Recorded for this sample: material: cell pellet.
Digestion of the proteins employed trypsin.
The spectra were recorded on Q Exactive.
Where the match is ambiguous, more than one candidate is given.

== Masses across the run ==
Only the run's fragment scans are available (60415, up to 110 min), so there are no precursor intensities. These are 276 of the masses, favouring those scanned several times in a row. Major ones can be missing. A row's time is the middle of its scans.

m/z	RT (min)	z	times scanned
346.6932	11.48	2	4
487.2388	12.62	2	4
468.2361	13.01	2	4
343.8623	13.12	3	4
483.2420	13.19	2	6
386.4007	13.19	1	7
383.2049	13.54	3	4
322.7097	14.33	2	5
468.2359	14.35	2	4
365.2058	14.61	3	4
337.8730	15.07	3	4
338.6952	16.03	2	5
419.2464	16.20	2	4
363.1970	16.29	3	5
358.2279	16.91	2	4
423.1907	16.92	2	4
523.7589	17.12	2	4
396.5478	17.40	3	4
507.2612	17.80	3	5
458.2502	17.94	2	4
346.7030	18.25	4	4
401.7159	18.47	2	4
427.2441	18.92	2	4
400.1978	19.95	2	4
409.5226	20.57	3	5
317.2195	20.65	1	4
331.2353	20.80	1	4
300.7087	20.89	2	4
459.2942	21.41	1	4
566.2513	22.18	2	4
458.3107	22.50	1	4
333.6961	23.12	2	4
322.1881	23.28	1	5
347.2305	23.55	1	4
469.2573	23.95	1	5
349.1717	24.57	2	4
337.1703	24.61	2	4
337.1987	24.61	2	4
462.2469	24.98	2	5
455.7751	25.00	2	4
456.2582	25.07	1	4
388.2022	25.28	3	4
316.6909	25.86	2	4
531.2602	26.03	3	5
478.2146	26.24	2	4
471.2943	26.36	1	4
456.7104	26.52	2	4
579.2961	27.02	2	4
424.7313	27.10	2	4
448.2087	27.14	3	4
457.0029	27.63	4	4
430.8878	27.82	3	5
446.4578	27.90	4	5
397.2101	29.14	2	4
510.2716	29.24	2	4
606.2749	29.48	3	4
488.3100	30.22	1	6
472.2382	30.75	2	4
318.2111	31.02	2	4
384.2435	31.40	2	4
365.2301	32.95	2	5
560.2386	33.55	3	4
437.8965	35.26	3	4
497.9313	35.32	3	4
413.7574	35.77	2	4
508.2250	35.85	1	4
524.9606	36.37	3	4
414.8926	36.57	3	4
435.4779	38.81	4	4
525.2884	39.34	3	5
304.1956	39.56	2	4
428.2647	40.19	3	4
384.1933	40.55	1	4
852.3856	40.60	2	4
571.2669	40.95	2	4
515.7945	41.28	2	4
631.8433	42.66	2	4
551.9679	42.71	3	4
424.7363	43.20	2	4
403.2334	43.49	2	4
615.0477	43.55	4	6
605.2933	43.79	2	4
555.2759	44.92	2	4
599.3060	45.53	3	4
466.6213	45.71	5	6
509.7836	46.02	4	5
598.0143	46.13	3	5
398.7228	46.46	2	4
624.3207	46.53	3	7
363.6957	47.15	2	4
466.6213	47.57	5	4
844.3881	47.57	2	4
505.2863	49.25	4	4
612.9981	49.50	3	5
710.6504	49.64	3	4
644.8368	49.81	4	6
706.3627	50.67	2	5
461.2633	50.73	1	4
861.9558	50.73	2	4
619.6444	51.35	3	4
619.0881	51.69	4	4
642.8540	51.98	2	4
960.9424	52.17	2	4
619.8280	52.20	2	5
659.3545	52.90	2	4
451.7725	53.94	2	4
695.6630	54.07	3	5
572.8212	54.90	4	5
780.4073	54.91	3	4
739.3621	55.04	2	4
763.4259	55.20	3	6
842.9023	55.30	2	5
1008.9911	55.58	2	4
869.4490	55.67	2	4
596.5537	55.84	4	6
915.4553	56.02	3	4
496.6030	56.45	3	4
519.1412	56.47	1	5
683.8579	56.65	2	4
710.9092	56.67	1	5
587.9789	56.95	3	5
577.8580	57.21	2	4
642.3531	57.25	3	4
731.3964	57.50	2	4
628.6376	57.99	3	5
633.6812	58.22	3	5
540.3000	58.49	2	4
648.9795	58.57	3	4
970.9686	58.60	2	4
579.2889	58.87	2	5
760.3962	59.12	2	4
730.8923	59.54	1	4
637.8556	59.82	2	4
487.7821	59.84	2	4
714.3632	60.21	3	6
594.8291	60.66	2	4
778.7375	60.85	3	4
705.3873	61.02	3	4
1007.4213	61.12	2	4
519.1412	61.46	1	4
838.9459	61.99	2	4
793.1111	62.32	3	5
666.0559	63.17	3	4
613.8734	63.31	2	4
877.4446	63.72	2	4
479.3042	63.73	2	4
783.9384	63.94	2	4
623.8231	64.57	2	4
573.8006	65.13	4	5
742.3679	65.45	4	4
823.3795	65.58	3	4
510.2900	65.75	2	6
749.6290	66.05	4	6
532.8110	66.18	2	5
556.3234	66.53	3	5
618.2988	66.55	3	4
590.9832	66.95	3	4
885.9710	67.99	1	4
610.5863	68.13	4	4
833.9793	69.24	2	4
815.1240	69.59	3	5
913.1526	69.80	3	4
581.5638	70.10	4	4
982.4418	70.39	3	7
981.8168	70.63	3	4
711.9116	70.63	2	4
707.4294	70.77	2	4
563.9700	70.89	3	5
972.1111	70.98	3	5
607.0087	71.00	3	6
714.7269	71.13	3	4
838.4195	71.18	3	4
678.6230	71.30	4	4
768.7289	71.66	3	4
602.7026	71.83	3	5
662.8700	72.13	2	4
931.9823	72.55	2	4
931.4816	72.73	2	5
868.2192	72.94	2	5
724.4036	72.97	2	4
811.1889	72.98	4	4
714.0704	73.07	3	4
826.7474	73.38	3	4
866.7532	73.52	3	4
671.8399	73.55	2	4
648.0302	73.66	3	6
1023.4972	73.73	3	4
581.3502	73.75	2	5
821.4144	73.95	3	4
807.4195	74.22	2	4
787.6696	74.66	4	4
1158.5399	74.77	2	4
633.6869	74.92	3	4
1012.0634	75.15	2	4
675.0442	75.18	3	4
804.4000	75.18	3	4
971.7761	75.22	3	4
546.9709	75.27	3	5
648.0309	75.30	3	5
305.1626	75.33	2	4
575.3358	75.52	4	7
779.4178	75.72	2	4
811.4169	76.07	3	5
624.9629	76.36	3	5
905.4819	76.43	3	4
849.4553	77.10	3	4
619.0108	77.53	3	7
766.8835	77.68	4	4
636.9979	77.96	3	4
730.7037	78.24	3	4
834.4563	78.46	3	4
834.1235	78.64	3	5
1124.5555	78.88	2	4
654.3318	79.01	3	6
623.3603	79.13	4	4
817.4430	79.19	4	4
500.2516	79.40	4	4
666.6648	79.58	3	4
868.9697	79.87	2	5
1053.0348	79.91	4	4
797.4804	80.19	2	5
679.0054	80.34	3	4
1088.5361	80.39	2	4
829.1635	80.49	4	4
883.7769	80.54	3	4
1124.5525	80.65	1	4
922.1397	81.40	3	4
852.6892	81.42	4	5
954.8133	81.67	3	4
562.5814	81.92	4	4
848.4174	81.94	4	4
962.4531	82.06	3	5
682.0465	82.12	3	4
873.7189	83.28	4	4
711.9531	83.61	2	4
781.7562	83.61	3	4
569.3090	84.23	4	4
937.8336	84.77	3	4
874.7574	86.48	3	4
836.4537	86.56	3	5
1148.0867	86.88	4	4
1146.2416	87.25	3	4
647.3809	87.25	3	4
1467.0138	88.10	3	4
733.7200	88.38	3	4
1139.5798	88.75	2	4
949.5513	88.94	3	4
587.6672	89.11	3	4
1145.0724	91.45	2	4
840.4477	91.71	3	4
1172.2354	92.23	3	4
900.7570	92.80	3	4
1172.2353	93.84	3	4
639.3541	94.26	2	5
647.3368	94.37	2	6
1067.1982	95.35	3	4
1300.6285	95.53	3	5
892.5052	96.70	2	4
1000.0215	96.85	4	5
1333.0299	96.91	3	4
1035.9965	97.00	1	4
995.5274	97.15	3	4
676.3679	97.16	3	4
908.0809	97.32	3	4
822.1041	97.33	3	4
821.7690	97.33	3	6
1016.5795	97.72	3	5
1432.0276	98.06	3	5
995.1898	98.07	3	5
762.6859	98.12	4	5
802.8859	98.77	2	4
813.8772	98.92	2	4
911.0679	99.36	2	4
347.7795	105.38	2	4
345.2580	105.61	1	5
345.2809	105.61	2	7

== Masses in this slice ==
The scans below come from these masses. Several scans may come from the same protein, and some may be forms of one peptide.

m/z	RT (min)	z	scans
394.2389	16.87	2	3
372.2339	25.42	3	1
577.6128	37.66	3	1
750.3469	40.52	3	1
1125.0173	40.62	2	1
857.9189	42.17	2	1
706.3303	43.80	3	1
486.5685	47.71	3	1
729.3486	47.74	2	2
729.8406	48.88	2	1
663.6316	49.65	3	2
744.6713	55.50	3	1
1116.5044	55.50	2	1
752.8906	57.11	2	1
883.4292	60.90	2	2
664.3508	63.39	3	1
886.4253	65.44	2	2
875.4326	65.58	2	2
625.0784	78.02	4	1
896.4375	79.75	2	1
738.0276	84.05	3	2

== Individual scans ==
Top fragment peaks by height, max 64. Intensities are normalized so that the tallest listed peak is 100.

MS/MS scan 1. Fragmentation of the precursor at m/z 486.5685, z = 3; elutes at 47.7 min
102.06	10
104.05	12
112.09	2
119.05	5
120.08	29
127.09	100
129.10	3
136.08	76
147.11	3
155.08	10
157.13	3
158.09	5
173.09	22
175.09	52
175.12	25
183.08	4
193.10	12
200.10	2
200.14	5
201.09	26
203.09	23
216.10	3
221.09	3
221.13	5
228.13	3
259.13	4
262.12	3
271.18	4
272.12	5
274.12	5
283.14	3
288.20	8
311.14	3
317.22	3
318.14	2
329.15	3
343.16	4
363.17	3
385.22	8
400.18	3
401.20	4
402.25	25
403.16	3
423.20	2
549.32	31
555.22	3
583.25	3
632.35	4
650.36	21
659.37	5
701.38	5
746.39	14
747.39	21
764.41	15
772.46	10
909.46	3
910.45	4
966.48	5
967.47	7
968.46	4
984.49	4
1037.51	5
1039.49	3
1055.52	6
Fragment assignments:
m/z 175.12: y1 +R
m/z 288.20: y2 +L
m/z 402.25: y3 +N
m/z 549.32: y4 +F
m/z 650.36: y5 +T
m/z 764.41: y6 +N
m/z 984.49: y8 +GY
m/z 203.09: b2 +AM
m/z 274.12: b3 +A
m/z 403.16: b4 +E
m/z 158.09: y1-NH3
m/z 271.18: y2-NH3
m/z 385.22: y3-NH3
m/z 632.35: y5-H2O
m/z 746.39: y6-H2O
m/z 747.39: y6-NH3
m/z 909.46: y7-H2O
m/z 910.45: y7-NH3
m/z 966.48: y8-H2O
m/z 967.47: y8-NH3
m/z 1037.51: y9-H2O
m/z 175.09: a2
m/z 173.09: internal-AE-CO
m/z 183.08: internal-AE-H2O
m/z 193.10: internal-GY-CO
m/z 200.14: internal-NL-CO
m/z 201.09: internal-AE
m/z 216.10: internal-NT
m/z 221.09: internal-GY
m/z 228.13: internal-NL
m/z 262.12: internal-FN
m/z 272.12: internal-AEA
m/z 329.15: internal-AEAG
m/z 363.17: internal-NTF
m/z 102.06: imm E
m/z 104.05: imm M
m/z 112.09: imm R-NH3
m/z 120.08: imm F
m/z 136.08: imm Y
Peptide candidates:
#1 AMAEAGYNTFNLR - 0.99
From: Tyrosine phenol-lyase (tpl, A0A0B7GY79, Treponema phagedenis)

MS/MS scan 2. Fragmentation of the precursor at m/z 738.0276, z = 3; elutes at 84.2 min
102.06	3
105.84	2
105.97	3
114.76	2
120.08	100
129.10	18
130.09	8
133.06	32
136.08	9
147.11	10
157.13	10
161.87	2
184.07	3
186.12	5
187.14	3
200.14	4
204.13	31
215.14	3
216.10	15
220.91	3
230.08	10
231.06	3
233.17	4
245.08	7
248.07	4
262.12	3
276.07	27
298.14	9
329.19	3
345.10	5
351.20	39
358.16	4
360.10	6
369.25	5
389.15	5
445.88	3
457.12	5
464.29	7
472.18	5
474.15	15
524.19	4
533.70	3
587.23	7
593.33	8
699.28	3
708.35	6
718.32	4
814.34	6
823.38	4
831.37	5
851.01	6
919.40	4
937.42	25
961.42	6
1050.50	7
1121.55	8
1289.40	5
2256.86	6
Fragment assignments:
m/z 147.11: y1 +K
m/z 204.13: y2 +G
m/z 351.20: y3 +F
m/z 464.29: y4 +L
m/z 593.33: y5 +E
m/z 708.35: y6 +D
m/z 823.38: y7 +D
m/z 937.42: y8 +N
m/z 1050.50: y9 +L
m/z 1121.55: y10 +A
m/z 276.07: b2 +DC(cam)
m/z 389.15: b3 +I
m/z 831.37: b8
m/z 129.10: y1-H2O
m/z 130.09: y1-NH3
m/z 186.12: y2-H2O
m/z 919.40: y8-H2O
m/z 472.18: b4-H2O
m/z 814.34: b8-NH3
m/z 961.42: b9-NH3
m/z 248.07: a2
m/z 187.14: internal-IT-CO
m/z 215.14: internal-IT
m/z 216.10: internal-TN
m/z 230.08: internal-ND
m/z 231.06: internal-DD
m/z 245.08: internal-DE
m/z 262.12: internal-GGF
m/z 345.10: internal-NDD
m/z 358.16: internal-DEL
m/z 360.10: internal-DDE
m/z 474.15: internal-NDDE
m/z 102.06: imm E
m/z 120.08: imm F
Peptide candidates:
#1 DC(cam)ITNIGGFLALNDDELFGK - 0.99
From: Tyrosine phenol-lyase (tpl, A0A0B7GY79, Treponema phagedenis)

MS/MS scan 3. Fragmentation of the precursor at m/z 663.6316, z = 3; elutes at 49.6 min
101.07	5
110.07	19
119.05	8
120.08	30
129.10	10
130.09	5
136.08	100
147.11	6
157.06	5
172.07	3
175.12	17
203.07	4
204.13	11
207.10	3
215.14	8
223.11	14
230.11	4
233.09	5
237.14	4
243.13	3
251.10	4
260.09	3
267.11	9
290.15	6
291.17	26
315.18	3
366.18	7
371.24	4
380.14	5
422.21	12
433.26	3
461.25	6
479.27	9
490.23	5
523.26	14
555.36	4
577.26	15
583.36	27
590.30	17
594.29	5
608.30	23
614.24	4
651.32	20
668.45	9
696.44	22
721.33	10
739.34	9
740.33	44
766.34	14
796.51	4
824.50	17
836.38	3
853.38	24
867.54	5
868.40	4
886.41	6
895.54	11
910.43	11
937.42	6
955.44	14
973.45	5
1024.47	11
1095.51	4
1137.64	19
Fragment assignments:
m/z 147.11: y1 +K
m/z 204.13: y2 +G
m/z 291.17: y3 +S
m/z 422.21: y4 +M
m/z 523.26: y5 +T
m/z 594.29: y6 +A
m/z 651.32: y7 +G
m/z 766.34: y8 +D
m/z 853.38: y9 +S
m/z 243.13: b2 +EI
m/z 479.27: b4 +VH
m/z 608.30: b5 +E
m/z 739.34: b6 +M
m/z 886.41: b7 +F
m/z 973.45: b8 +S
m/z 129.10: y1-H2O
m/z 130.09: y1-NH3
m/z 577.26: y6-NH3
m/z 461.25: b4-H2O
m/z 590.30: b5-H2O
m/z 721.33: b6-H2O
m/z 868.40: b7-H2O
m/z 955.44: b8-H2O
m/z 215.14: a2
m/z 203.07: internal-SD
m/z 223.11: internal-SY-CO
m/z 230.11: internal-GAT
m/z 233.09: internal-TM
m/z 237.14: internal-VH
m/z 251.10: internal-SY
m/z 260.09: internal-SDG
m/z 267.11: internal-HE
m/z 366.18: internal-VHE
m/z 110.07: imm H
m/z 120.08: imm F
m/z 136.08: imm Y
Peptide candidates:
#1 EIVHEMFSYSDGATMSGK - 0.99
From: Tyrosine phenol-lyase (tpl, A0A0B7GY79, Treponema phagedenis)
Probable second peptide in the scan: LRELAIQAANGIYSAEDR (3+), giving y1 175.12, y2 290.15, y4 490.23, b5 583.36, b6 696.44, y6 740.33, b7 824.50, b8 895.54, y8 910.43, y10 1095.51, b11 1137.64

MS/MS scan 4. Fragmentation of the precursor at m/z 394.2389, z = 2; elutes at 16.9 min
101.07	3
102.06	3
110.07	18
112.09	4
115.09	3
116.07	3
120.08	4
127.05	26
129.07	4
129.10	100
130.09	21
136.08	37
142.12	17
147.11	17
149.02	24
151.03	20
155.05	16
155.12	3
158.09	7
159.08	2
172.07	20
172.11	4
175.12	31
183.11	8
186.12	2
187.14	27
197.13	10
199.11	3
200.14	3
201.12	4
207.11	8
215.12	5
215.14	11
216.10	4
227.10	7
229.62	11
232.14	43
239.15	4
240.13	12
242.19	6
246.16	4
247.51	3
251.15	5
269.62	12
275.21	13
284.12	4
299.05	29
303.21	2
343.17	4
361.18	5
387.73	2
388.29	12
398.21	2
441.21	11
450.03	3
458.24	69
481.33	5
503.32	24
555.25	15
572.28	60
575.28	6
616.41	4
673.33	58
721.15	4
Fragment assignments:
m/z 147.11: y1 +K
m/z 275.21: y2 +K
m/z 388.29: y3 +L
m/z 503.32: y4 +D
m/z 172.07: b2 +GN
m/z 129.10: y1-H2O
m/z 130.09: y1-NH3
m/z 155.05: b2-NH3
Peptide candidates:
#1 GNIDLKK - 0.90
From: Tyrosine phenol-lyase (tpl, A0A0B7GY79, Treponema phagedenis)
Probable second peptide in the scan: ITNPEGR (2+), giving y1 175.12, b2 215.14, y2 232.14, y3 361.18, y4 458.24, y5 572.28, y6 673.33

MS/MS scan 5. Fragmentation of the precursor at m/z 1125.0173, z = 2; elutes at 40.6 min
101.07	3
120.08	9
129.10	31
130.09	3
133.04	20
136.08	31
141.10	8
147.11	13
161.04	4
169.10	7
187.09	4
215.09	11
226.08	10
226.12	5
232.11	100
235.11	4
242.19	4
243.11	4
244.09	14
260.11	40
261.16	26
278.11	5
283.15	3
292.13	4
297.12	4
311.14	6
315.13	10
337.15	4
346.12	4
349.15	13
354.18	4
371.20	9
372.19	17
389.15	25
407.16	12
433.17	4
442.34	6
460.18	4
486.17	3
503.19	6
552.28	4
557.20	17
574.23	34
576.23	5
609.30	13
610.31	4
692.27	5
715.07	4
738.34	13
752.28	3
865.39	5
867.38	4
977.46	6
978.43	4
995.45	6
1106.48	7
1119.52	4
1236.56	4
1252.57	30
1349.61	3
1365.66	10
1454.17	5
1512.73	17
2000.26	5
Fragment assignments:
m/z 147.11: y1 +K
m/z 261.16: y2 +N
m/z 552.28: y4 +YQ
m/z 609.30: y5 +G
m/z 738.34: y6 +E
m/z 867.38: y7 +E
m/z 995.45: y8 +Q
m/z 1252.57: y10 +KE
m/z 1365.66: y11 +I
m/z 1512.73: y12 +F
m/z 260.11: b2 +C(cam)V
m/z 389.15: b3 +E
m/z 503.19: b4 +N
m/z 574.23: b5 +A
m/z 129.10: y1-H2O
m/z 130.09: y1-NH3
m/z 371.20: y3-H2O
m/z 372.19: y3-NH3
m/z 978.43: y8-NH3
m/z 1106.48: y9-H2O
m/z 486.17: b4-NH3
m/z 557.20: b5-NH3
m/z 1236.56: b10-H2O
m/z 133.04: a1
m/z 232.11: a2
m/z 226.08: internal-EN-H2O
m/z 235.11: internal-AY
m/z 242.19: internal-IK
m/z 243.11: internal-QN
m/z 244.09: internal-EN
m/z 283.15: internal-YF-CO
m/z 292.13: internal-YQ
m/z 297.12: internal-ENA-H2O
m/z 311.14: internal-YF
m/z 315.13: internal-ENA
m/z 349.15: internal-NAY
m/z 101.07: imm Q
m/z 120.08: imm F
m/z 136.08: imm Y
Peptide candidates:
#1 C(cam)VENAYFIKEQEEGYQNK - 0.99
From: Tyrosine phenol-lyase (tpl, A0A0B7GY79, Treponema phagedenis)

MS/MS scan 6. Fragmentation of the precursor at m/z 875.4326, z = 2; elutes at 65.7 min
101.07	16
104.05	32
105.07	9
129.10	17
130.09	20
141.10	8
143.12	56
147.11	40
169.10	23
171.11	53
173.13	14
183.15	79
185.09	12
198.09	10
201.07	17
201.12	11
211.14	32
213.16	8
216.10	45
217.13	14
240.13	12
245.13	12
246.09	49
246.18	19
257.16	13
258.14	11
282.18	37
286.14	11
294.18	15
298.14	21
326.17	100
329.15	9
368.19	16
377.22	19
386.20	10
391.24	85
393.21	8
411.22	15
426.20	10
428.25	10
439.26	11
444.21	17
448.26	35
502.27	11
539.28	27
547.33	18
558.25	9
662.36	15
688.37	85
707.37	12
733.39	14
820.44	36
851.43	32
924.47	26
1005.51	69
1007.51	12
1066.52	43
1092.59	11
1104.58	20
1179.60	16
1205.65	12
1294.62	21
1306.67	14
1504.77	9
Fragment assignments:
m/z 147.11: y1 +K
m/z 294.18: y2 +F
m/z 391.24: y3 +P
m/z 688.37: y6 +PAE
m/z 851.43: y7 +Y
m/z 1066.52: y9 +SQ
m/z 1179.60: y10 +L
m/z 1294.62: y11 +D
m/z 1504.77: y13 +PL
m/z 246.09: b2 +MN
m/z 129.10: y1-H2O
m/z 130.09: y1-NH3
m/z 502.27: y4-H2O
m/z 298.14: internal-PAE
m/z 326.17: internal-PLD
m/z 439.26: internal-PLDL
m/z 444.21: internal-DLSQ
m/z 101.07: imm Q
m/z 104.05: imm M
Peptide candidates:
#1 MNPLDLSQYPAEPFK - 0.99
From: Tyrosine phenol-lyase (tpl, A0A0B7GY79, Treponema phagedenis)
Probable second peptide in the scan: GLSQPIAEQPALLTTVGQSADVAMVK (3+), giving b2 171.11, y2 246.18, b3 258.14, y3 377.22, b4 386.20, y4 448.26, y5 547.33, y6 662.36, y7 733.39, b9 924.47, y10 1005.51, y11 1104.58, b12 1205.65, y13 1306.67

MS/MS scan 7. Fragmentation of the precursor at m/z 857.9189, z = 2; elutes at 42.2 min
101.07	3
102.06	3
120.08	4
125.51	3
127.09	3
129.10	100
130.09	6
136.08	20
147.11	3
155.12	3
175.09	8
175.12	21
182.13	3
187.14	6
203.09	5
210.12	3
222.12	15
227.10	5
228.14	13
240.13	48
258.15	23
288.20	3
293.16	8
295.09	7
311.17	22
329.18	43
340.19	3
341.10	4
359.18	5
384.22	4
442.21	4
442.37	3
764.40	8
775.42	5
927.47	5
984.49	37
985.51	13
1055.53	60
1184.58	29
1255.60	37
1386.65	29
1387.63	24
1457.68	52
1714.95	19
Against scan 1, the neutral mass is about 257.14 Da heavier. The peaks in common include scan 1's y1, y2, y6 and y8.
Fragment assignments:
m/z 175.12: y1 +R
m/z 288.20: y2 +L
m/z 764.40: y6
m/z 927.47: y7 +Y
m/z 984.49: y8 +G
m/z 1055.53: y9 +A
m/z 1184.58: y10 +E
m/z 1255.60: y11 +A
m/z 1386.65: y12 +M
m/z 1457.68: y13 +A
m/z 258.15: b2 +EK
m/z 329.18: b3 +A
m/z 240.13: b2-H2O
m/z 311.17: b3-H2O
m/z 442.21: b4-H2O
m/z 102.06: a1
m/z 175.09: internal-AM-CO
m/z 203.09: internal-AM
m/z 228.14: internal-NL
m/z 120.08: imm F
m/z 136.08: imm Y
Peptide candidates:
#1 EKAMAEAGYNTFNLR - 0.99
From: Tyrosine phenol-lyase (tpl, A0A0B7GY79, Treponema phagedenis)

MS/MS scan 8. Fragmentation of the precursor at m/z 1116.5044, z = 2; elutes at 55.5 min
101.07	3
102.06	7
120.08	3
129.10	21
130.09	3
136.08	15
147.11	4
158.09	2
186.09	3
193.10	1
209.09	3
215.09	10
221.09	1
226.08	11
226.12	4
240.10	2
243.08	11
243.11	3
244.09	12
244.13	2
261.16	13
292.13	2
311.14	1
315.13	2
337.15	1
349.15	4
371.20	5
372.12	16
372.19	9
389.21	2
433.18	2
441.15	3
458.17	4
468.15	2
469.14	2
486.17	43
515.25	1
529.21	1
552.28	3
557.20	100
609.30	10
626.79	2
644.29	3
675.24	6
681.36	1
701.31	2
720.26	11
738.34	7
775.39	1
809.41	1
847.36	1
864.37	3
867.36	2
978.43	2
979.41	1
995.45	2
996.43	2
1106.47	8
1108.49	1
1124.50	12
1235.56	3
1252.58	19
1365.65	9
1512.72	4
Relative to scan 5, the neutral mass is about 17.03 Da lighter. Recurring here: scan 5's y2, y4, y5, y6, y8, y10, y11 and y12. Moved by the same mass: scan 5's b2 to 243.08, b3 to 372.12, b4 to 486.17, b5 to 557.20.
Fragment assignments:
m/z 147.11: y1 +K
m/z 261.16: y2 +N
m/z 389.21: y3 +Q
m/z 552.28: y4 +Y
m/z 609.30: y5 +G
m/z 738.34: y6 +E
m/z 995.45: y8 +QE
m/z 1124.50: y9 +E
m/z 1252.58: y10 +K
m/z 626.79: y10^2
m/z 1365.65: y11 +I
m/z 1512.72: y12 +F
m/z 243.08: b2 +C(pyrocam)V
m/z 372.12: b3 +E
m/z 486.17: b4 +N
m/z 557.20: b5 +A
m/z 720.26: b6 +Y
m/z 129.10: y1-H2O
m/z 130.09: y1-NH3
m/z 244.13: y2-NH3
m/z 371.20: y3-H2O
m/z 372.19: y3-NH3
m/z 978.43: y8-NH3
m/z 1106.47: y9-H2O
m/z 1235.56: y10-NH3
m/z 468.15: b4-H2O
m/z 469.14: b4-NH3
m/z 215.09: a2
m/z 458.17: a4
m/z 529.21: a5
m/z 158.09: internal-NA-CO
m/z 186.09: internal-NA
m/z 193.10: internal-GY-CO
m/z 221.09: internal-GY
m/z 226.08: internal-EN-H2O
m/z 243.11: internal-QN
m/z 244.09: internal-EN
m/z 292.13: internal-YQ
m/z 311.14: internal-YF
m/z 315.13: internal-ENA
m/z 349.15: internal-NAY
m/z 101.07: imm Q
m/z 102.06: imm E
m/z 120.08: imm F
m/z 136.08: imm Y
Peptide candidates:
#1 C(pyrocam)VENAYFIKEQEEGYQNK - 0.75
From: Tyrosine phenol-lyase (tpl, A0A0B7GY79, Treponema phagedenis), if the peptide is right

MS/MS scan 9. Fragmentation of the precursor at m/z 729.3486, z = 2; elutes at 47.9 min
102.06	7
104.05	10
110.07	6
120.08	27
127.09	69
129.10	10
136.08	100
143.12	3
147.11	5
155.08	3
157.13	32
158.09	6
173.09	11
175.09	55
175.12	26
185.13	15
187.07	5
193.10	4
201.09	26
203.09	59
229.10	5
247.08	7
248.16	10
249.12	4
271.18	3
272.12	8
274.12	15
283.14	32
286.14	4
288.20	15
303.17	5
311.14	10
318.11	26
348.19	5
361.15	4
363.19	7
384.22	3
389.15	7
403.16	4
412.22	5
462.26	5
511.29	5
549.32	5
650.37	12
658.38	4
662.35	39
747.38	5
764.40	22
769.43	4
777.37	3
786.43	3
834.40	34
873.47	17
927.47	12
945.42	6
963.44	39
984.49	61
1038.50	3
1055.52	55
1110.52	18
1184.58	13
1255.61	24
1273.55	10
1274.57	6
The same neutral mass as scan 1, in a different charge state and at about the same time. Shared peaks include scan 1's b3, b4, y1, y2, y4, y5, y6 and y8.
Fragment assignments:
m/z 175.12: y1 +R
m/z 288.20: y2 +L
m/z 549.32: y4 +FN
m/z 650.37: y5 +T
m/z 764.40: y6 +N
m/z 927.47: y7 +Y
m/z 984.49: y8 +G
m/z 1055.52: y9 +A
m/z 1184.58: y10 +E
m/z 1255.61: y11 +A
m/z 203.09: b2 +AM
m/z 274.12: b3 +A
m/z 403.16: b4 +E
m/z 158.09: y1-NH3
m/z 271.18: y2-NH3
m/z 747.38: y6-NH3
m/z 1038.50: y9-NH3
m/z 175.09: a2
m/z 173.09: internal-AE-CO
m/z 201.09: internal-AE
m/z 249.12: internal-TF
m/z 272.12: internal-AEA
m/z 102.06: imm E
m/z 104.05: imm M
m/z 120.08: imm F
m/z 136.08: imm Y
Peptide candidates:
#1 AMAEAGYNTFNLR - 0.99
From: Tyrosine phenol-lyase (tpl, A0A0B7GY79, Treponema phagedenis)
Probable second peptide in the scan: AIYFEGDSGTELR (2+), giving b2 185.13, b3 348.19, y6 662.35, y8 834.40, y9 963.44, y10 1110.52

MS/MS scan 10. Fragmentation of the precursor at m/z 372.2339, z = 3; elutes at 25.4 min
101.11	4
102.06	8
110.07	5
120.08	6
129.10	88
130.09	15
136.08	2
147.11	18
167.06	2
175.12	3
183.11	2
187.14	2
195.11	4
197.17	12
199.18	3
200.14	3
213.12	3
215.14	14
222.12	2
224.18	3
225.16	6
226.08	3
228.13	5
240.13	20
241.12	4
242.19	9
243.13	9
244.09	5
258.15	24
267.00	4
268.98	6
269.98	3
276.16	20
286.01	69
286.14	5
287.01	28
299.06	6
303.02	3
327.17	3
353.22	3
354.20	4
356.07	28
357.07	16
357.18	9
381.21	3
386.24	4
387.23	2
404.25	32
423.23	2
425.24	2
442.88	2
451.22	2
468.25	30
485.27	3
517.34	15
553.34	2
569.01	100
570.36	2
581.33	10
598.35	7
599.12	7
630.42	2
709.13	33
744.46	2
Fragment assignments:
m/z 147.11: y1 +K
m/z 276.16: y2 +E
m/z 404.25: y3 +K
m/z 517.34: y4 +I
m/z 630.42: y5 +L
m/z 744.46: y6 +N
m/z 242.19: b2 +KL
m/z 485.27: b4 +EN
m/z 598.35: b5 +L
m/z 129.10: y1-H2O
m/z 130.09: y1-NH3
m/z 258.15: y2-H2O
m/z 386.24: y3-H2O
m/z 387.23: y3-NH3
m/z 224.18: b2-H2O
m/z 225.16: b2-NH3
m/z 353.22: b3-H2O
m/z 354.20: b3-NH3
m/z 468.25: b4-NH3
m/z 581.33: b5-NH3
m/z 101.11: a1
m/z 570.36: a5
m/z 357.18: internal-LEN
m/z 102.06: imm E
Peptide candidates:
#1 KLENLIKEK - 0.99
From: Tyrosine phenol-lyase (tpl, A0A0B7GY79, Treponema phagedenis)

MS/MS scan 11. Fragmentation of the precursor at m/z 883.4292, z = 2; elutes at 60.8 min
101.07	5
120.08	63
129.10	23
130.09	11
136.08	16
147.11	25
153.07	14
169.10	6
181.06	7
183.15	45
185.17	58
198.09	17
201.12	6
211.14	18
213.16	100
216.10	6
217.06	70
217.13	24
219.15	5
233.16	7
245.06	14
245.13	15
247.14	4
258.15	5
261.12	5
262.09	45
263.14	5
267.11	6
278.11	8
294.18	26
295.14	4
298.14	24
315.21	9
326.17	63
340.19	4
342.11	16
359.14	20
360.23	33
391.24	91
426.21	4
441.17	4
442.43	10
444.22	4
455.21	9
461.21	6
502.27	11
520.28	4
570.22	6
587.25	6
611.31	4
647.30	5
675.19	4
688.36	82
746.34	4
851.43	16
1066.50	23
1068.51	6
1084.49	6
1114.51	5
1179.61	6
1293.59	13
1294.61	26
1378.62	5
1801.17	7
Against scan 6, the neutral mass is about 15.99 Da heavier. The peaks in common include scan 6's y1, y2, y3, y6, y7, y9, y10 and y11. Shifted by that mass: scan 6's b2 to 262.09.
Fragment assignments:
m/z 147.11: y1 +K
m/z 294.18: y2 +F
m/z 391.24: y3 +P
m/z 520.28: y4 +E
m/z 688.36: y6 +PA
m/z 851.43: y7 +Y
m/z 1066.50: y9 +SQ
m/z 1179.61: y10 +L
m/z 1294.61: y11 +D
m/z 262.09: b2 +M(ox)N
m/z 359.14: b3 +P
m/z 587.25: b5 +LD
m/z 129.10: y1-H2O
m/z 130.09: y1-NH3
m/z 502.27: y4-H2O
m/z 198.09: b2-CH4SO
m/z 245.06: b2-NH3
m/z 295.14: b3-CH4SO
m/z 342.11: b3-NH3
m/z 570.22: b5-NH3
m/z 169.10: internal-PA
m/z 183.15: internal-PL-CO
m/z 201.12: internal-LS
m/z 211.14: internal-PL
m/z 216.10: internal-SQ
m/z 217.13: internal-PF-CO
m/z 245.13: internal-PF
m/z 261.12: internal-YP
m/z 298.14: internal-PAE
m/z 326.17: internal-PLD
m/z 461.21: internal-YPAE
m/z 101.07: imm Q
m/z 120.08: imm F
m/z 136.08: imm Y
Peptide candidates:
#1 M(ox)NPLDLSQYPAEPFK - 0.99
From: Tyrosine phenol-lyase (tpl, A0A0B7GY79, Treponema phagedenis)

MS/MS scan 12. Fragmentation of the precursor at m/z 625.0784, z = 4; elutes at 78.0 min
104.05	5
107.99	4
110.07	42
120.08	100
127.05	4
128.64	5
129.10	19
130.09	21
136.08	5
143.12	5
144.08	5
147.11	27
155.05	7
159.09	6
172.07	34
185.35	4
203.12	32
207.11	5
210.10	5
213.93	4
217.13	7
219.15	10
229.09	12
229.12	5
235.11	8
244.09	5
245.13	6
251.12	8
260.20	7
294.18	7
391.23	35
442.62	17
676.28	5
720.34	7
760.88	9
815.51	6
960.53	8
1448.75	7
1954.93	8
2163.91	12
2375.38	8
Fragment assignments:
m/z 147.11: y1 +K
m/z 294.18: y2 +F
m/z 391.23: y3 +P
m/z 172.07: b2 +NG
m/z 229.09: b3 +G
m/z 129.10: y1-H2O
m/z 130.09: y1-NH3
m/z 155.05: b2-NH3
m/z 760.88: b14-NH3^2
m/z 144.08: a2
m/z 217.13: internal-PF-CO
m/z 229.12: internal-DI
m/z 244.09: internal-DAG
m/z 245.13: internal-PF
m/z 110.07: imm H
m/z 120.08: imm F
Peptide candidates:
#1 NGGIFVDIIRDEAHDAGLNVPFK - 0.90
From: Tyrosine phenol-lyase (tpl, A0A0B7GY79, Treponema phagedenis)

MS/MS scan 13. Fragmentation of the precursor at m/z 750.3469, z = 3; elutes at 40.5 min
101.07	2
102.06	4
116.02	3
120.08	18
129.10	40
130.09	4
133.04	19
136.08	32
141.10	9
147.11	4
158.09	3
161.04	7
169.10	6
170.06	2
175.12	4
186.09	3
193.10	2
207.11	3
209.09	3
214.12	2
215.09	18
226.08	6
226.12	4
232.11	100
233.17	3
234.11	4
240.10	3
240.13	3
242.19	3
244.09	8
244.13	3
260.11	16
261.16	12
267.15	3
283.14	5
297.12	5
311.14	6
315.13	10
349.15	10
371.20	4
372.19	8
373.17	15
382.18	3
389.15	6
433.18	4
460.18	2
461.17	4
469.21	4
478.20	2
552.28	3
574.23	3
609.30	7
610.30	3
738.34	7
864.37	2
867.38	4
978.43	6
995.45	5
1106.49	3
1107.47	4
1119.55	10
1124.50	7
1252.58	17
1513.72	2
Same neutral mass as scan 5, at another charge and at about the same time. The peaks in common include that scan's y1, y2, y4, y5, y6, y7, y8 and y10.
Fragment assignments:
m/z 147.11: y1 +K
m/z 261.16: y2 +N
m/z 552.28: y4 +YQ
m/z 609.30: y5 +G
m/z 738.34: y6 +E
m/z 867.38: y7 +E
m/z 995.45: y8 +Q
m/z 1124.50: y9 +E
m/z 1252.58: y10 +K
m/z 260.11: b2 +C(cam)V
m/z 389.15: b3 +E
m/z 574.23: b5 +NA
m/z 129.10: y1-H2O
m/z 130.09: y1-NH3
m/z 244.13: y2-NH3
m/z 371.20: y3-H2O
m/z 372.19: y3-NH3
m/z 978.43: y8-NH3
m/z 1107.47: y9-NH3
m/z 133.04: a1
m/z 232.11: a2
m/z 158.09: internal-NA-CO
m/z 186.09: internal-NA
m/z 226.08: internal-EN-H2O
m/z 242.19: internal-IK
m/z 244.09: internal-EN
m/z 283.14: internal-YF-CO
m/z 297.12: internal-ENA-H2O
m/z 311.14: internal-YF
m/z 315.13: internal-ENA
m/z 349.15: internal-NAY
m/z 382.18: internal-AYF
m/z 478.20: internal-ENAY
m/z 101.07: imm Q
m/z 102.06: imm E
m/z 120.08: imm F
m/z 136.08: imm Y
Peptide candidates:
#1 C(cam)VENAYFIKEQEEGYQNK - 0.99
From: Tyrosine phenol-lyase (tpl, A0A0B7GY79, Treponema phagedenis)

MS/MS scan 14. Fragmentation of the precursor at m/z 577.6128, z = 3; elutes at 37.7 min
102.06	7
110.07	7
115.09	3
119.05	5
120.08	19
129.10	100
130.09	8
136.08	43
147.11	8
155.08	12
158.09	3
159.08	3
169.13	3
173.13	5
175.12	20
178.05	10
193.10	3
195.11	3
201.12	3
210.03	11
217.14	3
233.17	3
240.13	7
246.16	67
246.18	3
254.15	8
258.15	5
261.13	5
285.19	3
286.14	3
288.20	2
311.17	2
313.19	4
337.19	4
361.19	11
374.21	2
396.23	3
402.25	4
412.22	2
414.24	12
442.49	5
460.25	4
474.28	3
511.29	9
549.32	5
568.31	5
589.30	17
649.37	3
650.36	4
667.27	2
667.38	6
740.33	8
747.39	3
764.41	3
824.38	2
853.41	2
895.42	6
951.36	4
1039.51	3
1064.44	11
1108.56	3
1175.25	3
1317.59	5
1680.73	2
Against scan 7, the neutral mass is about 15.99 Da heavier. The peaks in common include that scan's b2, y1, y2 and y6.
Fragment assignments:
m/z 175.12: y1 +R
m/z 288.20: y2 +L
m/z 402.25: y3 +N
m/z 549.32: y4 +F
m/z 650.36: y5 +T
m/z 764.41: y6 +N
m/z 258.15: b2 +EK
m/z 158.09: y1-NH3
m/z 240.13: b2-H2O
m/z 311.17: b3-H2O
m/z 412.22: b4-CH4SO
m/z 1064.44: b10-NH3
m/z 102.06: a1
m/z 120.08: imm F
m/z 136.08: imm Y
Peptide candidates:
#1 EKAM(ox)AEAGYNTFNLR - 0.99
From: Tyrosine phenol-lyase (tpl, A0A0B7GY79, Treponema phagedenis)

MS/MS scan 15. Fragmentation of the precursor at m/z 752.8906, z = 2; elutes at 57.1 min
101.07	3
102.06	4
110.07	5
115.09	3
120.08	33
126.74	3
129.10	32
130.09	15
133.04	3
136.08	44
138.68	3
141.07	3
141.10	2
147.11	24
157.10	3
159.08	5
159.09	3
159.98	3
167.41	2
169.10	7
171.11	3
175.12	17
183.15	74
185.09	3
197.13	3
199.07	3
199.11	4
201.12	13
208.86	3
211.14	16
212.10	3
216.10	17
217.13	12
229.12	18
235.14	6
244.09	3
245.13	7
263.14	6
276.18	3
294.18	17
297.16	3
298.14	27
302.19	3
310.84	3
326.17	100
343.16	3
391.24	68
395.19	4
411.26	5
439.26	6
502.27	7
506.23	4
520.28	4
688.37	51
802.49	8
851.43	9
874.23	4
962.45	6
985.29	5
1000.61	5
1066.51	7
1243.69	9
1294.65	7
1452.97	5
Against scan 6, the neutral mass is about 245.08 Da lighter. The peaks in common include that scan's y1, y2, y3, y6, y7 and y11.
Fragment assignments:
m/z 147.11: y1 +K
m/z 294.18: y2 +F
m/z 391.24: y3 +P
m/z 520.28: y4 +E
m/z 688.37: y6 +PA
m/z 851.43: y7 +Y
m/z 1294.65: y11
m/z 211.14: b2 +PL
m/z 326.17: b3 +D
m/z 439.26: b4 +L
m/z 129.10: y1-H2O
m/z 130.09: y1-NH3
m/z 502.27: y4-H2O
m/z 183.15: a2
m/z 411.26: a4
m/z 141.10: internal-PA-CO
m/z 169.10: internal-PA
m/z 201.12: internal-LS
m/z 216.10: internal-SQ
m/z 217.13: internal-PF-CO
m/z 229.12: internal-LD
m/z 245.13: internal-PF
m/z 298.14: internal-PAE
m/z 395.19: internal-PAEP
m/z 101.07: imm Q
m/z 102.06: imm E
m/z 120.08: imm F
m/z 136.08: imm Y
Peptide candidates:
#1 PLDLSQYPAEPFK - 0.99
From: Tyrosine phenol-lyase (tpl, A0A0B7GY79, Treponema phagedenis)

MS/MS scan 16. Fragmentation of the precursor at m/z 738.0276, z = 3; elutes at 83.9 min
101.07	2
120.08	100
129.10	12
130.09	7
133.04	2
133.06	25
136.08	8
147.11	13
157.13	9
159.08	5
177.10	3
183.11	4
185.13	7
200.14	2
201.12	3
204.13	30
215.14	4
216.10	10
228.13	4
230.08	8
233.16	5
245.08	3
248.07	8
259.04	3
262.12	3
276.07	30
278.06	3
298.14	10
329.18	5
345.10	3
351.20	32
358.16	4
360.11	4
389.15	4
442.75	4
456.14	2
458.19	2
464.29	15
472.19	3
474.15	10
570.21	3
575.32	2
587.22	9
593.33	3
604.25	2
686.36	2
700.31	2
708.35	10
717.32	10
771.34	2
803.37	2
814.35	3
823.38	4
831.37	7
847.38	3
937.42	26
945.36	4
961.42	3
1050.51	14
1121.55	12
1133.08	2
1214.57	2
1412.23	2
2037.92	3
The same precursor as scan 2 and at about the same time. Recurring here: scan 2's y3, y4, y5, y6, y7, y8, y9 and y10.
Fragment assignments:
m/z 147.11: y1 +K
m/z 204.13: y2 +G
m/z 351.20: y3 +F
m/z 464.29: y4 +L
m/z 593.33: y5 +E
m/z 708.35: y6 +D
m/z 823.38: y7 +D
m/z 937.42: y8 +N
m/z 1050.51: y9 +L
m/z 1121.55: y10 +A
m/z 276.07: b2 +DC(cam)
m/z 389.15: b3 +I
m/z 604.25: b5 +TN
m/z 717.32: b6 +I
m/z 831.37: b8 +GG
m/z 129.10: y1-H2O
m/z 130.09: y1-NH3
m/z 575.32: y5-H2O
m/z 472.19: b4-H2O
m/z 814.35: b8-NH3
m/z 961.42: b9-NH3
m/z 248.07: a2
m/z 803.37: a8
m/z 157.13: internal-LA-CO
m/z 185.13: internal-LA
m/z 200.14: internal-NI-CO
m/z 215.14: internal-IT
m/z 216.10: internal-TN
m/z 228.13: internal-NI
m/z 230.08: internal-ND
m/z 245.08: internal-DE
m/z 262.12: internal-GGF
m/z 329.18: internal-ITN
m/z 345.10: internal-NDD
m/z 358.16: internal-DEL
m/z 360.11: internal-DDE
m/z 458.19: internal-LNDD
m/z 474.15: internal-NDDE
m/z 120.08: imm F
m/z 133.04: imm C(cam)
Peptide candidates:
#1 DC(cam)ITNIGGFLALNDDELFGK - 0.99
From: Tyrosine phenol-lyase (tpl, A0A0B7GY79, Treponema phagedenis)

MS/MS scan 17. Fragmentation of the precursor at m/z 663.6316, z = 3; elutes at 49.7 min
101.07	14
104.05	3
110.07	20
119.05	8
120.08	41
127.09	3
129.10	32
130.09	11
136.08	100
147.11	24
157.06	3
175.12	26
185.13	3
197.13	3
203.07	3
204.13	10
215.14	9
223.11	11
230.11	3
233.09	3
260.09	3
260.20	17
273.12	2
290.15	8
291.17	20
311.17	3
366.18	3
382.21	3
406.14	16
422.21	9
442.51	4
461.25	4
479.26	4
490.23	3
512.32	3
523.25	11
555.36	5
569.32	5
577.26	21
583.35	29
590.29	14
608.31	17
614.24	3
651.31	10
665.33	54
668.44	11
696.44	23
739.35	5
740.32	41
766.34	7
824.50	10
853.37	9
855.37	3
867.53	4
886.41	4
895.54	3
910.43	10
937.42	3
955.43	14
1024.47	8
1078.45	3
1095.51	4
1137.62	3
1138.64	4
The same precursor as scan 3 and at about the same time. Shared peaks include scan 3's y1, y2, y3, y4, y5, y7, y8 and y9.
Fragment assignments:
m/z 147.11: y1 +K
m/z 204.13: y2 +G
m/z 291.17: y3 +S
m/z 422.21: y4 +M
m/z 523.25: y5 +T
m/z 651.31: y7 +GA
m/z 766.34: y8 +D
m/z 853.37: y9 +S
m/z 479.26: b4
m/z 608.31: b5 +E
m/z 739.35: b6 +M
m/z 886.41: b7 +F
m/z 129.10: y1-H2O
m/z 130.09: y1-NH3
m/z 461.25: b4-H2O
m/z 590.29: b5-H2O
m/z 955.43: b8-H2O
m/z 215.14: a2
m/z 203.07: internal-SD
m/z 230.11: internal-GAT
m/z 233.09: internal-TM
m/z 260.09: internal-SDG
m/z 366.18: internal-VHE
m/z 104.05: imm M
m/z 110.07: imm H
m/z 120.08: imm F
m/z 136.08: imm Y
Peptide candidates:
#1 EIVHEMFSYSDGATMSGK - 0.99
From: Tyrosine phenol-lyase (tpl, A0A0B7GY79, Treponema phagedenis)
Probable second peptide in the scan: LRELAIQAANGIYSAEDR (3+), giving y1 175.12, y2 290.15, y4 490.23, b4 512.32, y5 577.26, b5 583.35, b6 696.44, y6 740.32, b7 824.50, b8 895.54, y8 910.43, y9 1024.47, y10 1095.51

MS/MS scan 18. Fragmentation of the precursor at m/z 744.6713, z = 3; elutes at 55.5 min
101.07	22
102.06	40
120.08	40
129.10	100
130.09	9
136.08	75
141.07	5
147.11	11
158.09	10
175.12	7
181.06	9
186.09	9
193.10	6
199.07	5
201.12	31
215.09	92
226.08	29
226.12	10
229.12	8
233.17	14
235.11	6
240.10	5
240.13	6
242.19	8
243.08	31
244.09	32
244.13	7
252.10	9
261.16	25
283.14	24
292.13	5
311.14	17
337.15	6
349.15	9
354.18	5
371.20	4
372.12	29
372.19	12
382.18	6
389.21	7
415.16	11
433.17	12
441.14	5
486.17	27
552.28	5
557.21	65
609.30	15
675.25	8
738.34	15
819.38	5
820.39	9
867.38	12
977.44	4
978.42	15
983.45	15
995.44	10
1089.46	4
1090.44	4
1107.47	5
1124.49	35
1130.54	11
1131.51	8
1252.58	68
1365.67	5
Relative to scan 13, this peptide measures about 17.03 Da lighter. The peaks in common include scan 13's y2, y4, y5, y6, y7, y8, y9 and y10. Shifted by that mass: that scan's b2 to 243.08, b3 to 372.12, b5 to 557.21.
Fragment assignments:
m/z 147.11: y1 +K
m/z 261.16: y2 +N
m/z 389.21: y3 +Q
m/z 552.28: y4 +Y
m/z 609.30: y5 +G
m/z 738.34: y6 +E
m/z 867.38: y7 +E
m/z 995.44: y8 +Q
m/z 1124.49: y9 +E
m/z 1252.58: y10 +K
m/z 1365.67: y11 +I
m/z 243.08: b2 +C(pyrocam)V
m/z 372.12: b3 +E
m/z 486.17: b4 +N
m/z 557.21: b5 +A
m/z 129.10: y1-H2O
m/z 130.09: y1-NH3
m/z 244.13: y2-NH3
m/z 371.20: y3-H2O
m/z 372.19: y3-NH3
m/z 977.44: y8-H2O
m/z 978.42: y8-NH3
m/z 215.09: a2
m/z 158.09: internal-NA-CO
m/z 186.09: internal-NA
m/z 201.12: internal-VE-CO
m/z 226.08: internal-EN-H2O
m/z 229.12: internal-VE
m/z 235.11: internal-AY
m/z 242.19: internal-IK
m/z 244.09: internal-EN
m/z 283.14: internal-YF-CO
m/z 292.13: internal-YQ
m/z 311.14: internal-YF
m/z 349.15: internal-NAY
m/z 382.18: internal-AYF
m/z 101.07: imm Q
m/z 102.06: imm E
m/z 120.08: imm F
m/z 136.08: imm Y
Peptide candidates:
#1 C(pyrocam)VENAYFIKEQEEGYQNK - 0.75
From: Tyrosine phenol-lyase (tpl, A0A0B7GY79, Treponema phagedenis), if the peptide is right

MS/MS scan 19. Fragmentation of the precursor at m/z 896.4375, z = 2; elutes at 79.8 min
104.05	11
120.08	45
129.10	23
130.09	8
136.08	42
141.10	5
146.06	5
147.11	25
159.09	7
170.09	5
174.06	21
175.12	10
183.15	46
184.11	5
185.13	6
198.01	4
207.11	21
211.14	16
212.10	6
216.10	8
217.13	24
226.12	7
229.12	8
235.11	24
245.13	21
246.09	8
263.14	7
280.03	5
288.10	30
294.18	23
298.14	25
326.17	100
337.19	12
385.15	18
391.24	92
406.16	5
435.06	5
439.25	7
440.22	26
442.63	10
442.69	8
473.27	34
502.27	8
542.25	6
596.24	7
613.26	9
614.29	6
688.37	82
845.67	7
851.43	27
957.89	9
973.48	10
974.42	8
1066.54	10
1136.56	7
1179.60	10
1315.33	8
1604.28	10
Against scan 6, this peptide measures about 42.01 Da heavier. Recurring here: scan 6's y1, y2, y3, y6, y7 and y10. Moved by the same mass: scan 6's b2 to 288.10.
Fragment assignments:
m/z 147.11: y1 +K
m/z 294.18: y2 +F
m/z 391.24: y3 +P
m/z 688.37: y6 +PAE
m/z 851.43: y7 +Y
m/z 1179.60: y10 +LSQ
m/z 174.06: b1 +(ac)-M
m/z 288.10: b2 +N
m/z 385.15: b3 +P
m/z 129.10: y1-H2O
m/z 130.09: y1-NH3
m/z 502.27: y4-H2O
m/z 596.24: b5-NH3
m/z 146.06: a1
m/z 183.15: internal-PL-CO
m/z 211.14: internal-PL
m/z 212.10: internal-NP
m/z 216.10: internal-SQ
m/z 217.13: internal-PF-CO
m/z 229.12: internal-LD
m/z 245.13: internal-PF
m/z 298.14: internal-PAE
m/z 326.17: internal-PLD
m/z 439.25: internal-PLDL
m/z 440.22: internal-NPLD
m/z 104.05: imm M
m/z 120.08: imm F
m/z 136.08: imm Y
Peptide candidates:
#1 (ac)-MNPLDLSQYPAEPFK - 0.99
From: Tyrosine phenol-lyase (tpl, A0A0B7GY79, Treponema phagedenis)

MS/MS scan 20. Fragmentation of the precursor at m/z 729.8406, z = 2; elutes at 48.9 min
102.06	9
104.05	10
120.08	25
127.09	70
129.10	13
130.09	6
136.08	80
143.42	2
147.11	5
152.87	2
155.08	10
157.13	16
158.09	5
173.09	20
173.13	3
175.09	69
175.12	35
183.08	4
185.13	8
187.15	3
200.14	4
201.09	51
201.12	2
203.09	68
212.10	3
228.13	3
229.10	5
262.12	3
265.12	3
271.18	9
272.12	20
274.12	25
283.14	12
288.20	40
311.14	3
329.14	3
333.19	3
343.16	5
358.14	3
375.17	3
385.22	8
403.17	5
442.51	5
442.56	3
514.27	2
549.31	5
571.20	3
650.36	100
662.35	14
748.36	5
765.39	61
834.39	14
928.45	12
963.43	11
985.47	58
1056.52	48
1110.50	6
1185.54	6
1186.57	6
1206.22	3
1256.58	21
Relative to scan 1, this peptide measures about 0.98 Da heavier. Recurring here: that scan's b2, b3, b4, y1, y2, y4 and y5. Shifted by that mass: scan 1's y6 to 765.39, y8 to 985.47.
Fragment assignments:
m/z 175.12: y1 +R
m/z 288.20: y2 +L
m/z 549.31: y4 +FN
m/z 650.36: y5 +T
m/z 765.39: y6 +N(deam)
m/z 928.45: y7 +Y
m/z 985.47: y8 +G
m/z 1056.52: y9 +A
m/z 1185.54: y10 +E
m/z 1256.58: y11 +A
m/z 203.09: b2 +AM
m/z 274.12: b3 +A
m/z 403.17: b4 +E
m/z 158.09: y1-NH3
m/z 271.18: y2-NH3
m/z 385.22: y3-NH3
m/z 748.36: y6-NH3
m/z 175.09: a2
m/z 375.17: a4
m/z 173.09: internal-AE-CO
m/z 183.08: internal-AE-H2O
m/z 200.14: internal-NL-CO
m/z 201.09: internal-AE
m/z 228.13: internal-NL
m/z 262.12: internal-FN
m/z 272.12: internal-AEA
m/z 329.14: internal-AEAG
m/z 102.06: imm E
m/z 104.05: imm M
m/z 120.08: imm F
m/z 136.08: imm Y
Peptide candidates:
#1 AMAEAGYN(deam)TFNLR - 0.99
From: Tyrosine phenol-lyase (tpl, A0A0B7GY79, Treponema phagedenis)

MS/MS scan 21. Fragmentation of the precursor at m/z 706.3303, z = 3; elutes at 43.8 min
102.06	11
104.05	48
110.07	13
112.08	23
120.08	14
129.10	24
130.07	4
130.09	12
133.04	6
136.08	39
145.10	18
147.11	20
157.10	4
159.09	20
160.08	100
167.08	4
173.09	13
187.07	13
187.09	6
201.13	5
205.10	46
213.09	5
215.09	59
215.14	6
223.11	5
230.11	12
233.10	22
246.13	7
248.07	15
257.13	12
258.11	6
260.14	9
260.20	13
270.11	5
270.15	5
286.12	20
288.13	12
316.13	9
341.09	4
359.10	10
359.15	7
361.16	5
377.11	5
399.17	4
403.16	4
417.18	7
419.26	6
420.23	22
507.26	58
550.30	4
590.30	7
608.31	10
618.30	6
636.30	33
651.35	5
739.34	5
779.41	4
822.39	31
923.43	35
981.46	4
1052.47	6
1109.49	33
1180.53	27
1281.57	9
Against scan 3, the neutral mass is about 128.10 Da heavier. Shared peaks include that scan's b5, b6 and y1. Shifted by that mass: that scan's y3 to 419.26 (y4 here), y4 to 550.30 (y5 here), y5 to 651.35 (y6 here), y7 to 779.41 (y8 here), y9 to 981.46 (y10 here).
Fragment assignments:
m/z 147.11: y1 +K
m/z 419.26: y4 +SGK
m/z 550.30: y5 +M
m/z 651.35: y6 +T
m/z 779.41: y8 +GA
m/z 981.46: y10 +SD
m/z 608.31: b5
m/z 739.34: b6 +M
m/z 129.10: y1-H2O
m/z 130.09: y1-NH3
m/z 590.30: b5-H2O
m/z 102.06: a1
m/z 215.14: a2
m/z 230.11: internal-GAT
m/z 104.05: imm M
m/z 110.07: imm H
m/z 120.08: imm F
m/z 136.08: imm Y
Peptide candidates:
#1 EIVHEMFSYSDGATMSGKK - 0.90
From: Tyrosine phenol-lyase (tpl, A0A0B7GY79, Treponema phagedenis)
Probable second peptide in the scan: MTAGETWESC(cam)IK (2+), giving b2 233.10, y2 260.20, b4 361.16, y3 420.23, y4 507.26, y5 636.30, y6 822.39, y7 923.43, y8 1052.47, y9 1109.49, y10 1180.53

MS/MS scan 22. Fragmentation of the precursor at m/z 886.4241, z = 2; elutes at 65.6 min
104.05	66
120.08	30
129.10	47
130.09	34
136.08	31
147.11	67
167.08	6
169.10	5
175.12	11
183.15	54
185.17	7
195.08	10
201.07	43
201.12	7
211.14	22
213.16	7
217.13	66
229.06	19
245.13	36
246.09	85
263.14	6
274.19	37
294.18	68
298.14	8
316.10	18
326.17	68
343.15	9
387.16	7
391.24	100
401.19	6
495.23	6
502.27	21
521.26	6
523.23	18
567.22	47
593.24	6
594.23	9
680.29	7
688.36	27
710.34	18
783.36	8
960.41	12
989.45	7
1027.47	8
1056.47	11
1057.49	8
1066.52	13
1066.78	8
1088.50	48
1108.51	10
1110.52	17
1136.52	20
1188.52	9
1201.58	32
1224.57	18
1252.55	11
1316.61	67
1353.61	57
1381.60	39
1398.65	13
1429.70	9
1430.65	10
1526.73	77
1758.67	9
Compared with scan 6, the neutral mass is about 21.98 Da heavier. Recurring here: scan 6's b2, y1, y2, y3, y6 and y9. Moved by the same mass: that scan's y11 to 1316.61, y13 to 1526.73.
Fragment assignments:
m/z 147.11: y1 +K
m/z 294.18: y2 +F
m/z 391.24: y3 +P
m/z 688.36: y6 +PAE
m/z 1066.52: y9 +SQY
m/z 1316.61: y11 +D(na)L
m/z 1429.70: y12 +L
m/z 1526.73: y13 +P
m/z 246.09: b2 +MN
m/z 343.15: b3 +P
m/z 593.24: b5 +LD(na)
m/z 1252.55: b11
m/z 1381.60: b12 +E
m/z 129.10: y1-H2O
m/z 130.09: y1-NH3
m/z 502.27: y4-H2O
m/z 229.06: b2-NH3
m/z 1224.57: a11
m/z 1353.61: a12
m/z 169.10: internal-PA
m/z 183.15: internal-PL-CO
m/z 201.12: internal-LS
m/z 211.14: internal-PL
m/z 217.13: internal-PF-CO
m/z 245.13: internal-PF
m/z 298.14: internal-PAE
m/z 104.05: imm M
m/z 120.08: imm F
m/z 136.08: imm Y
Peptide candidates:
#1 MNPLDLSQYPAEPFK plus a sodium ion in place of a proton (+21.982 Da), site not determined - 0.90
From: Tyrosine phenol-lyase (tpl, A0A0B7GY79, Treponema phagedenis)

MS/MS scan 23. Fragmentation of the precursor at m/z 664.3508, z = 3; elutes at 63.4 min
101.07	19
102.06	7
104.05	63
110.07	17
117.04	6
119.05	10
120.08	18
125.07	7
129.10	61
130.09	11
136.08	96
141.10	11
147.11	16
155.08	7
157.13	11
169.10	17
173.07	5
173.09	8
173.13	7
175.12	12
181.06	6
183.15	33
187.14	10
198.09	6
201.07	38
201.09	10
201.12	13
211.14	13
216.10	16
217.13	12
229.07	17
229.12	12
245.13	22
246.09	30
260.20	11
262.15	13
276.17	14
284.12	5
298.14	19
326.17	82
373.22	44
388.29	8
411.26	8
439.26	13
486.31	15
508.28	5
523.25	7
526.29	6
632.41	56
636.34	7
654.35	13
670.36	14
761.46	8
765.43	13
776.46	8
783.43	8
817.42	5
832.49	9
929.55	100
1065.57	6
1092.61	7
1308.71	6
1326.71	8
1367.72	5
Against scan 6, this peptide measures about 241.18 Da heavier. Recurring here: that scan's b2 and y1. Shifted by that mass: that scan's y3 to 632.41 (y5 here), y6 to 929.55 (y8 here), y7 to 1092.61 (y9 here).
Fragment assignments:
m/z 147.11: y1 +K
m/z 260.20: y2 +I
m/z 388.29: y3 +K
m/z 632.41: y5 +PF
m/z 761.46: y6 +E
m/z 832.49: y7 +A
m/z 929.55: y8 +P
m/z 1092.61: y9 +Y
m/z 246.09: b2 +MN
m/z 129.10: y1-H2O
m/z 130.09: y1-NH3
m/z 229.07: b2-NH3
m/z 298.14: internal-PAE
m/z 326.17: internal-PLD
m/z 373.22: internal-PFK
m/z 439.26: internal-PLDL
m/z 486.31: internal-PFKI
m/z 526.29: internal-PLDLS
m/z 654.35: internal-PLDLSQ
m/z 670.36: internal-PAEPFK
m/z 101.07: imm Q
m/z 102.06: imm E
m/z 104.05: imm M
m/z 120.08: imm F
m/z 136.08: imm Y
Peptide candidates:
#1 MNPLDLSQYPAEPFKIK - 0.99
From: Tyrosine phenol-lyase (tpl, A0A0B7GY79, Treponema phagedenis)

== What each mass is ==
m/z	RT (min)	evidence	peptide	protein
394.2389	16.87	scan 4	GNIDLKK	tpl
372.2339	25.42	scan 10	KLENLIKEK	tpl
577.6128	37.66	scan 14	EKAM(ox)AEAGYNTFNLR	tpl
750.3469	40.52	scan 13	C(cam)VENAYFIKEQEEGYQNK	tpl
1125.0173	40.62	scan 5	C(cam)VENAYFIKEQEEGYQNK	tpl
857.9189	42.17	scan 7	EKAMAEAGYNTFNLR	tpl
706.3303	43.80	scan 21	EIVHEMFSYSDGATMSGKK	tpl
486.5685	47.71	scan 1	AMAEAGYNTFNLR	tpl
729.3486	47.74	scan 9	AMAEAGYNTFNLR	tpl
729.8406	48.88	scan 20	AMAEAGYN(deam)TFNLR	tpl
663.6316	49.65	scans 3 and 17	EIVHEMFSYSDGATMSGK	tpl
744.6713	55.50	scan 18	C(pyrocam)VENAYFIKEQEEGYQNK (uncertain)	tpl, if the peptide is right
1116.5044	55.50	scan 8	C(pyrocam)VENAYFIKEQEEGYQNK (uncertain)	tpl, if the peptide is right
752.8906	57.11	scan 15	PLDLSQYPAEPFK	tpl
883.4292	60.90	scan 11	M(ox)NPLDLSQYPAEPFK	tpl
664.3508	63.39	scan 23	MNPLDLSQYPAEPFKIK	tpl
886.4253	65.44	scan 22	MNPLDLSQYPAEPFK with a sodium ion in place of a proton (+21.982 Da) (unlocalised)	tpl
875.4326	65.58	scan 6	MNPLDLSQYPAEPFK	tpl
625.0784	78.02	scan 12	NGGIFVDIIRDEAHDAGLNVPFK	tpl
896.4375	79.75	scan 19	(ac)-MNPLDLSQYPAEPFK	tpl
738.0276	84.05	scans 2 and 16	DC(cam)ITNIGGFLALNDDELFGK	tpl

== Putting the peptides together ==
- Scans 1, 2, 3, 4, 5, 6, 7, 9, 10, 11, 12, 13, 14, 15, 16, 17, 19, 20, 21, 22 and 23: 12 peptides of Tyrosine phenol-lyase (tpl, A0A0B7GY79, Treponema phagedenis). These scans cover residues 1-17, 31-45, 139-176, 224-241 and 245-283 of its 463 residues. Scans 8 and 18 may belong here too.